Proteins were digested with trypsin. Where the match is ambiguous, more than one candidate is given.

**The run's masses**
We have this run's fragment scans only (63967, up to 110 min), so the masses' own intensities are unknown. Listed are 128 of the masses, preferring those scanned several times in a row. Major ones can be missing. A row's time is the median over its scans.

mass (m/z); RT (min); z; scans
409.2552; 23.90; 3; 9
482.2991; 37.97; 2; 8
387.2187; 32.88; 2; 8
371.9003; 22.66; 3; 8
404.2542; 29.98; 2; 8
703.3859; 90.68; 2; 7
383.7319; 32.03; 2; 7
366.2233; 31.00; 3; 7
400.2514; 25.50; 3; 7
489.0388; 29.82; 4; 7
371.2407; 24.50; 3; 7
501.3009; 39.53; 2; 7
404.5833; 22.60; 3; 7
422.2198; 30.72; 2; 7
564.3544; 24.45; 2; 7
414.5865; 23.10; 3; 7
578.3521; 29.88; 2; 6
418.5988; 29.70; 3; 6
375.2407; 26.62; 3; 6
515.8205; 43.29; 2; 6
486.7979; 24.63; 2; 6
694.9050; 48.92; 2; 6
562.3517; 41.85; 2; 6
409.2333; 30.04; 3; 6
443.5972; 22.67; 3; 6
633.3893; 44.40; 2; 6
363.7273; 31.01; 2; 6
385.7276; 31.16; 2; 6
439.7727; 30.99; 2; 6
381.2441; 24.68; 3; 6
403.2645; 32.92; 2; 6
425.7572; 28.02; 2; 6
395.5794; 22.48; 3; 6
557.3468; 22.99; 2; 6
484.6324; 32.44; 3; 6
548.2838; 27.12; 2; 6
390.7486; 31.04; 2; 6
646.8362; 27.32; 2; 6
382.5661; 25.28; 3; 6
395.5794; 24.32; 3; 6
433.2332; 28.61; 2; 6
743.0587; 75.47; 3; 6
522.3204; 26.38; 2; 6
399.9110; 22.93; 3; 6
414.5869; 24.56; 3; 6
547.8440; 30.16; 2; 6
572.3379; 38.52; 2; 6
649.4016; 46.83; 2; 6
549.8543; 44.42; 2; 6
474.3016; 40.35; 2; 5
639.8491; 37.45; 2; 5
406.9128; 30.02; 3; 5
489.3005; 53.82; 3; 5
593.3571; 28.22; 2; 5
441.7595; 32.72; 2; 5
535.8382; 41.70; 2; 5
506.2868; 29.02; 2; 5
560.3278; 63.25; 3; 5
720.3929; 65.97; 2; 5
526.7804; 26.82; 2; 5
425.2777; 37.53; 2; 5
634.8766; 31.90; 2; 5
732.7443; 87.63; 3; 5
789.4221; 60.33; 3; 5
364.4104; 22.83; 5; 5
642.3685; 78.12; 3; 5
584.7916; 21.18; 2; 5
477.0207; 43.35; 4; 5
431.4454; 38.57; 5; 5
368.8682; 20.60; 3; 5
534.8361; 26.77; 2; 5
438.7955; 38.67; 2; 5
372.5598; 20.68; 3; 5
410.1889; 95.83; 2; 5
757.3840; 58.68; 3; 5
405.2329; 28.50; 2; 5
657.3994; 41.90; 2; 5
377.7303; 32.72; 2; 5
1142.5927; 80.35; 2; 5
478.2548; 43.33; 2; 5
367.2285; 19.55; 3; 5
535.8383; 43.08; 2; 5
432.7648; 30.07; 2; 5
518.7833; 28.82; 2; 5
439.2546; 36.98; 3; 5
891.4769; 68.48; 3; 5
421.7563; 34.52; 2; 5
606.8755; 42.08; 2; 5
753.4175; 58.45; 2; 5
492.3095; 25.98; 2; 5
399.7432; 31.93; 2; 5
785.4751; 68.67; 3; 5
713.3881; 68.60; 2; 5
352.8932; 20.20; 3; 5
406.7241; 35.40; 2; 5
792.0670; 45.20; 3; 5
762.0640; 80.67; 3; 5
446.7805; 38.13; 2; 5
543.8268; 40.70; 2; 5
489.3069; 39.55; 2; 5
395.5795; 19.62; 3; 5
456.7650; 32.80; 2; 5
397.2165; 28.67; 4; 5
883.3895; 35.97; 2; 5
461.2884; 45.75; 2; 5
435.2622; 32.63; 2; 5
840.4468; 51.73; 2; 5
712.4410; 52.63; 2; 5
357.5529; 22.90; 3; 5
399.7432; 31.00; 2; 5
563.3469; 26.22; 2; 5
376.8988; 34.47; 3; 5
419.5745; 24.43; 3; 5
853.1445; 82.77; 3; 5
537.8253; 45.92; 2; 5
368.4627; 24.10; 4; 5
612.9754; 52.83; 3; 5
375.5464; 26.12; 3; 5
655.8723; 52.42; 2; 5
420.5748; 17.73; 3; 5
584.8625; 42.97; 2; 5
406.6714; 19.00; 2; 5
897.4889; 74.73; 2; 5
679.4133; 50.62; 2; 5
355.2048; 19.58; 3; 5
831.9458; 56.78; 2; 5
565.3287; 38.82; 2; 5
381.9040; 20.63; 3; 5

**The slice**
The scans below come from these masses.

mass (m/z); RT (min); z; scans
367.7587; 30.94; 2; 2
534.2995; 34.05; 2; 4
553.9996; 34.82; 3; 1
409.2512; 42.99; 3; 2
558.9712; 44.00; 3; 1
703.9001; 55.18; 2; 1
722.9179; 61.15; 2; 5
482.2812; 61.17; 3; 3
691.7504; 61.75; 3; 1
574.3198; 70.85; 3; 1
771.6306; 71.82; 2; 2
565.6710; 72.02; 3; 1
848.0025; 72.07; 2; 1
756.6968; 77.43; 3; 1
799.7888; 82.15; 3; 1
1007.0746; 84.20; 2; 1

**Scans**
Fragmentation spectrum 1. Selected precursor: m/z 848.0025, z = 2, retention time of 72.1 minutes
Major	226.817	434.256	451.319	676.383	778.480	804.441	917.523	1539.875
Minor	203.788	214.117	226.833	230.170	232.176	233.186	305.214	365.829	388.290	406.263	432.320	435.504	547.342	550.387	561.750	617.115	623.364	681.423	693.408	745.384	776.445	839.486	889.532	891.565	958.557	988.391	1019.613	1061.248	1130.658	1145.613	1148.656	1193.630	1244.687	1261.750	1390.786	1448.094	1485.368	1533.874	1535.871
Interpretation: [TMTpro]-EIEQLPMVK[TMTpro] [99%]
Assignments:
y4: 778.480
b4: 804.441
b5: 917.523
y1: 451.319
b1: 434.256
b3: 676.383
b2: 547.342
y5: 891.565
y2: 550.387
a4: 776.445
b8: 1244.687
a5: 889.532
b7: 1145.613
cleaved tag: 305.214
y7: 1148.656
y8: 1261.750
a1: 406.263
y3: 681.423
prec-17^2: 839.486
y6: 1019.613
y7-18: 1130.658

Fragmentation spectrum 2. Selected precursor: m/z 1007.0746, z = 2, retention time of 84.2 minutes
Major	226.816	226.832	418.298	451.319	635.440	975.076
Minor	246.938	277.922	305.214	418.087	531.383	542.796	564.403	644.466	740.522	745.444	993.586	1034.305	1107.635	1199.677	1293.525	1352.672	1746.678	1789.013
Interpretation: [TMTpro]-ILLM[Oxidation]DDEIDALK[TMTpro] [99%]
Assignments:
prec-64^2: 975.076
y1: 451.319
b1: 418.298
y3: 635.440
b3: 644.466
b2: 531.383
b8-64: 1199.677
y2: 564.403
cleaved tag: 305.214

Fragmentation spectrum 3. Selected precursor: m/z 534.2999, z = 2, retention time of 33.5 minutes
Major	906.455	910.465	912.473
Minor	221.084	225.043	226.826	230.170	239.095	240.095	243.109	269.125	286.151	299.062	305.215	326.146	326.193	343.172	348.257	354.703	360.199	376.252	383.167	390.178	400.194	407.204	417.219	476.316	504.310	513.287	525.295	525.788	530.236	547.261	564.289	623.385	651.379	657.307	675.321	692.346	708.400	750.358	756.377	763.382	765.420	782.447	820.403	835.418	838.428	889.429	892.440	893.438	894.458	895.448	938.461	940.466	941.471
Interpretation: [TMTpro]-AQFGGQR [99%]
Assignments:
b2: 504.310
b1: 376.252
b3: 651.379
b5: 765.420
b4: 708.400
y5: 564.289
y6: 692.346
y4-17: 400.194
a3: 623.385
y4: 417.219
y5-17: 547.261
y2-17: 286.151
a1: 348.257
internal-QFGG: 390.178
a2: 476.316
y3-17: 343.172
y6-17: 675.321
cleaved tag: 305.215
prec-18^2: 525.295
internal-GGQ: 243.109
y3: 360.199
prec-17^2: 525.788

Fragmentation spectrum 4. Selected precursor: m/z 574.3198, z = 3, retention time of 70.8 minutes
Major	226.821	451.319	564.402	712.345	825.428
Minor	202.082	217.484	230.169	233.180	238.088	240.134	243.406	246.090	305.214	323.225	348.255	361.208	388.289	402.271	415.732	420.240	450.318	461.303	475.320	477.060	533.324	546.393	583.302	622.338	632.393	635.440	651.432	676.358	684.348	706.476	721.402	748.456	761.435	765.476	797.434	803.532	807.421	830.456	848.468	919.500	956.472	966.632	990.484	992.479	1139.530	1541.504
Interpretation: [TMTpro]-DYELMNSIK[TMTpro] [99%]
Assignments:
y1: 451.319
b3: 712.345
b4: 825.428
y2: 564.402
b1: 420.240
b2: 583.302
y3: 651.432
b5: 956.472
a3: 684.348
y4: 765.476
a4: 797.434
cleaved tag: 305.214
y4-17: 748.456
internal-NS: 202.082
b4-18: 807.421
y2-18: 546.393
b7-18: 1139.530
internal-MN: 246.090
Probably mixed in: [TMTpro]-DLVESAPAALK[TMTpro], charge 3, m/z 574.68; its peaks: b2 533.324, b3 632.393, y3 635.440, y4 706.476, b4 761.435, y5 803.532, b5 848.468, b6 919.500

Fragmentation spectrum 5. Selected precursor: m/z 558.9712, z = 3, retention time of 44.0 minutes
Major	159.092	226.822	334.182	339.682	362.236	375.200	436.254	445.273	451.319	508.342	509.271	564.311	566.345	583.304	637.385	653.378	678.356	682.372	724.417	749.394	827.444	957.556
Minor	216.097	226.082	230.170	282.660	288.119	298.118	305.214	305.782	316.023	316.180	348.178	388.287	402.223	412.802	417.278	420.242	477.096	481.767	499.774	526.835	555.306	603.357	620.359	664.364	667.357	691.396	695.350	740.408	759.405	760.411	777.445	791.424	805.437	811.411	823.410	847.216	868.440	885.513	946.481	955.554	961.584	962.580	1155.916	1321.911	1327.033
Interpretation: [TMTpro]-MQNAVSSSDK[TMTpro] [99%]
Assignments:
b3: 678.356
b4: 749.394
y1: 451.319
b2: 564.311
y5: 827.444
b1: 436.254
y2: 566.345
y3: 653.378
cleaved tag: 305.214
y4: 740.408
Probably mixed in: [TMTpro]-GM[Oxidation]WQQSEGK[TMTpro], charge 3, m/z 558.96; its peaks: y2 508.342, b2 509.271, y3 637.385, b3 695.350, y4 724.417, b4 823.410

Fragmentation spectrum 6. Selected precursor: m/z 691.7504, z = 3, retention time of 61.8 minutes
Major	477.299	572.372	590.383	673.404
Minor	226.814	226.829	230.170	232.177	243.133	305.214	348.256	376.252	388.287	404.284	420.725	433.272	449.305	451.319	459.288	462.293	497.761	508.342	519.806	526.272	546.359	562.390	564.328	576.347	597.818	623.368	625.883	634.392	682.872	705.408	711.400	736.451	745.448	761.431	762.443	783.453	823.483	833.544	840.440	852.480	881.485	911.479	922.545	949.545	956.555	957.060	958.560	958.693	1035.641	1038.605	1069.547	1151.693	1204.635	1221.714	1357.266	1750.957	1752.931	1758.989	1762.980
Interpretation: [TMTpro]-AK[TMTpro]DDLVSIDGK[TMTpro] [99%]
Assignments:
b1: 376.252
b4^2: 519.806
y1: 451.319
y2: 508.342
cleaved tag: 305.214
b6^2: 625.883
y3: 623.368
b5^2: 576.347
y5: 823.483
a1: 348.256
b9^2: 783.453
y6: 922.545
b3^2: 462.293
y7: 1035.641
b5: 1151.693
y4: 736.451
b4: 1038.605

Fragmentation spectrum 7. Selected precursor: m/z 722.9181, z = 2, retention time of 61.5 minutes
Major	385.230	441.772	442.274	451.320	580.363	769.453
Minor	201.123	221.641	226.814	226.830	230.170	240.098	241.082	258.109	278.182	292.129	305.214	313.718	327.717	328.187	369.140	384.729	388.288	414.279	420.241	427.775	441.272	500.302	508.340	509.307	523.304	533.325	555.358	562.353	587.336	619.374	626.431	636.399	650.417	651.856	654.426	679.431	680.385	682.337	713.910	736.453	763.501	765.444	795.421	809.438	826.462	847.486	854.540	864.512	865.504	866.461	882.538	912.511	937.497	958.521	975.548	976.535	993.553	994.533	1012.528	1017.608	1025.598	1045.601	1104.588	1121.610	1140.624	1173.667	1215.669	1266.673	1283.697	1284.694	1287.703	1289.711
Interpretation: [TMTpro]-DLFEQGK[TMTpro] [90%]
Assignments:
y1: 451.320
b1: 420.241
cleaved tag: 305.214
y2: 508.340
b4: 809.438
y3: 636.399
b2: 533.325
y4: 765.444
b5: 937.497
y6: 1025.598
y5: 912.511
prec-18^2: 713.910
y3-17: 619.374
Probably mixed in: [TMTpro]-FDDIAQK[TMTpro], charge 2, m/z 722.92; its peaks: y3 650.417, b3 682.337, y4 763.501, b4 795.421, b5 866.461, y6 993.553

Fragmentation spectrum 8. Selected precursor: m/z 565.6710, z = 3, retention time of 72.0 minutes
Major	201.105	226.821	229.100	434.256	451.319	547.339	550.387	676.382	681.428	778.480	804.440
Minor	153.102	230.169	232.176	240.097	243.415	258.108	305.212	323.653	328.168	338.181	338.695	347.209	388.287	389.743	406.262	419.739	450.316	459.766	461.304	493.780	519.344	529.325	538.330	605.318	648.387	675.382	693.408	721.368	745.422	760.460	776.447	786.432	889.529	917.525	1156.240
The same neutral mass as scan 1, in a different charge state and at about the same time. Shared peaks include that scan's b2, b3, b4, b5, y1, y2, y3 and y4.
Interpretation: [TMTpro]-EIEQLPMVK[TMTpro] [99%]
Assignments:
b4: 804.440
y1: 451.319
y2: 550.387
b3: 676.382
b2: 547.339
y4: 778.480
b1: 434.256
y3: 681.428
internal-PM-28: 201.105
internal-PM: 229.100
y4^2: 389.743
b5: 917.525
a4: 776.447
a2: 519.344
cleaved tag: 305.212
a3: 648.387
a5: 889.529
internal-EQ-18: 240.097
a1: 406.262
internal-PMV: 328.168
b2-18: 529.325
internal-EQ: 258.108
b4-18: 786.432

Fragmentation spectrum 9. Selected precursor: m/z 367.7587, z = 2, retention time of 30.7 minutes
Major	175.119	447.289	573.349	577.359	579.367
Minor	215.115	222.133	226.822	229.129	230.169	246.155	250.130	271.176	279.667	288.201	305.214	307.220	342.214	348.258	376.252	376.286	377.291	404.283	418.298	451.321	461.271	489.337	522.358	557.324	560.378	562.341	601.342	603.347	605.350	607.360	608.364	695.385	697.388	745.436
Interpretation: unknown

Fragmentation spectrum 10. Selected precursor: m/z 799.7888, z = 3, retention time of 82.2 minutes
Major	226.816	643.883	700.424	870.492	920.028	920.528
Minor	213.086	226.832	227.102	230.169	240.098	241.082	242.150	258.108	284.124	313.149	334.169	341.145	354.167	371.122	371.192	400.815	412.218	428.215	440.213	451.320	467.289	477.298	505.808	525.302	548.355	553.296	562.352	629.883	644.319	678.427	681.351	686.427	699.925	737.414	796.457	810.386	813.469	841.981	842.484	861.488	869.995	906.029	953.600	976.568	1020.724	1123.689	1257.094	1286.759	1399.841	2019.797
Interpretation: [TMTpro]-TK[TMTpro]DGIYLPEGGVIQEIG [99%]
Assignments:
b7^2: 700.424
b11^2: 870.492
b6^2: 643.883
b12^2 M+1: 920.528
b12^2: 920.028
b5^2: 562.352
b3^2: 477.298
b7: 1399.841
internal-PEGG: 341.145
b9^2: 813.469
internal-PEGGV: 440.213
internal-IQE: 371.192
internal-QE: 258.108
b10^2 M+1: 842.484
b6: 1286.759
internal-PEG: 284.124
internal-IQ: 242.150
b11-18^2: 861.488
b10^2: 841.981
b5: 1123.689
internal-QE-18: 240.098
internal-PE: 227.102
y4-18: 428.215
b13^2: 976.568
b4^2: 505.808
internal-PEGGVI: 553.296

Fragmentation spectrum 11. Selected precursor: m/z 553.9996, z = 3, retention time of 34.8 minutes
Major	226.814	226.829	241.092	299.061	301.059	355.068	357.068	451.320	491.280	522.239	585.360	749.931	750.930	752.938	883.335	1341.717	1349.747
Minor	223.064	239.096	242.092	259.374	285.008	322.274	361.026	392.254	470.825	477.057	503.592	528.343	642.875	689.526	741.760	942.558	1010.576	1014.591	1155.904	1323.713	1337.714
Interpretation: [TMTpro]-ADGGDK[TMTpro]GK[TMTpro] [90%]
Assignments:
b2: 491.280
y6^2: 585.360
y1: 451.320
y3^2: 470.825
y7^2: 642.875
y4^2: 528.343

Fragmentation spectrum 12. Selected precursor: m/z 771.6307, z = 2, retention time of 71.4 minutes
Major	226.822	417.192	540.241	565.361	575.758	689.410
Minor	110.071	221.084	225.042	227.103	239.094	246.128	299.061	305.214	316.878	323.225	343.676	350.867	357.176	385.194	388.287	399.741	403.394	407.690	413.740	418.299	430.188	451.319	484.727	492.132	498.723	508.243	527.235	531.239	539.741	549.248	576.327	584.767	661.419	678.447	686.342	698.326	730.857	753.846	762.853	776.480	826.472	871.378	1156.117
Interpretation: unassigned

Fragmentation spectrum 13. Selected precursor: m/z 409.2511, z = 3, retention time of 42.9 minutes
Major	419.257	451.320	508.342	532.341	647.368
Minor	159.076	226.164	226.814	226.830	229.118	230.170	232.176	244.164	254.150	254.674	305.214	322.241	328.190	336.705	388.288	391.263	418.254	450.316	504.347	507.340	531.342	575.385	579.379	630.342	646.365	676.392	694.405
Interpretation: [TMTpro]-VEGGAGK[TMTpro] [70%]
Assignments:
y2: 508.342
b4: 647.368
y1: 451.320
y3: 579.379
cleaved tag: 305.214
y1^2: 226.164
y2^2: 254.674
y5-17: 676.392

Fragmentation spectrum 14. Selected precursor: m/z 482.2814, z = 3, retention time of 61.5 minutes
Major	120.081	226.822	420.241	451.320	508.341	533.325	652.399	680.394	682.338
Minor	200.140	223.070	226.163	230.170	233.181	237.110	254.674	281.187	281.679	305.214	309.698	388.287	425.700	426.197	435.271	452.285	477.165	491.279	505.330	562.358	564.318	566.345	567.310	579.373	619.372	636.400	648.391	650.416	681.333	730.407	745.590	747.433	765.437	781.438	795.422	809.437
The same neutral mass as scan 7, at another charge and at about the same time. Shared peaks include that scan's b1, b2, b4, y1, y2, y3 and y4.
Interpretation: [TMTpro]-DLFEQGK[TMTpro] [98%]
Assignments:
b2: 533.325
y2: 508.341
b1: 420.241
y1: 451.320
immonium F: 120.081
b3: 680.394
a3: 652.399
b4: 809.437
y3-17: 619.372
cleaved tag: 305.214
a2: 505.330
y1^2: 226.163
y3: 636.400
y2^2: 254.674
a4: 781.438
y4-18: 747.433
y4: 765.437

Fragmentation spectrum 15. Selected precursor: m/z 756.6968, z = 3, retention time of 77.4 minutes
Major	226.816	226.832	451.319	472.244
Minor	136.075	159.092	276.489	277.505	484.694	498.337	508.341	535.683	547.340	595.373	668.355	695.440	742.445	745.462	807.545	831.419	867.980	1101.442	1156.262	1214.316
Interpretation: not identified

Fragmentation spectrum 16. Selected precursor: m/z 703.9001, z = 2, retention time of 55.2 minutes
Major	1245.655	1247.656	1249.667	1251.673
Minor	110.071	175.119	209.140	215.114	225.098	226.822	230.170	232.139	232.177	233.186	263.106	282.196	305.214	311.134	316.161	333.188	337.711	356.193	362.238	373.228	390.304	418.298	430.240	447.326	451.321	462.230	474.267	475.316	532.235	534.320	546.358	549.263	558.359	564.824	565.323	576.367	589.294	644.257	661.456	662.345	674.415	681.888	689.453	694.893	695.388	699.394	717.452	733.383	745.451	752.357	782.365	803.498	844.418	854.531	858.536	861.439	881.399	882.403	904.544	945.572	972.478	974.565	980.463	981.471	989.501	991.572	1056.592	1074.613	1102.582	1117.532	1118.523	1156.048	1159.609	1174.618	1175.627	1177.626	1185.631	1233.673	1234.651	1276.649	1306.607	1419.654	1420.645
Interpretation: [TMTpro]-LQQALSETGR [99%]
Assignments:
y9: 989.501
b1: 418.298
y3: 333.188
b4: 745.451
y8: 861.439
b3: 674.415
b5: 858.536
prec-17^2: 695.388
y7: 733.383
a1: 390.304
b2: 546.358
y1: 175.119
cleaved tag: 305.214
prec-18^2: 694.893
y5: 549.263
b7: 1074.613
y6: 662.345
b6: 945.572
y3-17: 316.161
y9-17: 972.478
y4: 462.230
y5-17: 532.235
y8-17: 844.418
a4: 717.452
b7-18: 1056.592
y2-17: 215.114
y2: 232.139
Probably mixed in: [TMTpro]-GITINTSHVEYDTPTR, charge 3, m/z 703.37; its peaks: y4 474.267, b2 475.316, b3 576.367, y5 589.294, b4 689.453, y6 752.357, b5 803.498, y7 881.399, b6 904.544, y8 980.463, b7 991.572, y9 1117.532, y12 1419.654

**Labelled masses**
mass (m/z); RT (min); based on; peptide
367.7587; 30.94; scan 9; no label
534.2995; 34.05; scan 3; [TMTpro]-AQFGGQR
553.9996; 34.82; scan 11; [TMTpro]-ADGGDK[TMTpro]GK[TMTpro]
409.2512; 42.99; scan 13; [TMTpro]-VEGGAGK[TMTpro] (uncertain)
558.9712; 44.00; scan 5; [TMTpro]-MQNAVSSSDK[TMTpro]
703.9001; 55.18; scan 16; [TMTpro]-LQQALSETGR
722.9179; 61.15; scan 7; [TMTpro]-DLFEQGK[TMTpro]
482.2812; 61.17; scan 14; [TMTpro]-DLFEQGK[TMTpro]
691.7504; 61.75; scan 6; [TMTpro]-AK[TMTpro]DDLVSIDGK[TMTpro]
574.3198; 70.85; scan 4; [TMTpro]-DYELMNSIK[TMTpro]
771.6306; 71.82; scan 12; no label
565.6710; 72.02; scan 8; [TMTpro]-EIEQLPMVK[TMTpro]
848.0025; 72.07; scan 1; [TMTpro]-EIEQLPMVK[TMTpro]
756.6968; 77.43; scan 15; no label
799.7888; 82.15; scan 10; [TMTpro]-TK[TMTpro]DGIYLPEGGVIQEIG
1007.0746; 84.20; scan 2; [TMTpro]-ILLM[Oxidation]DDEIDALK[TMTpro]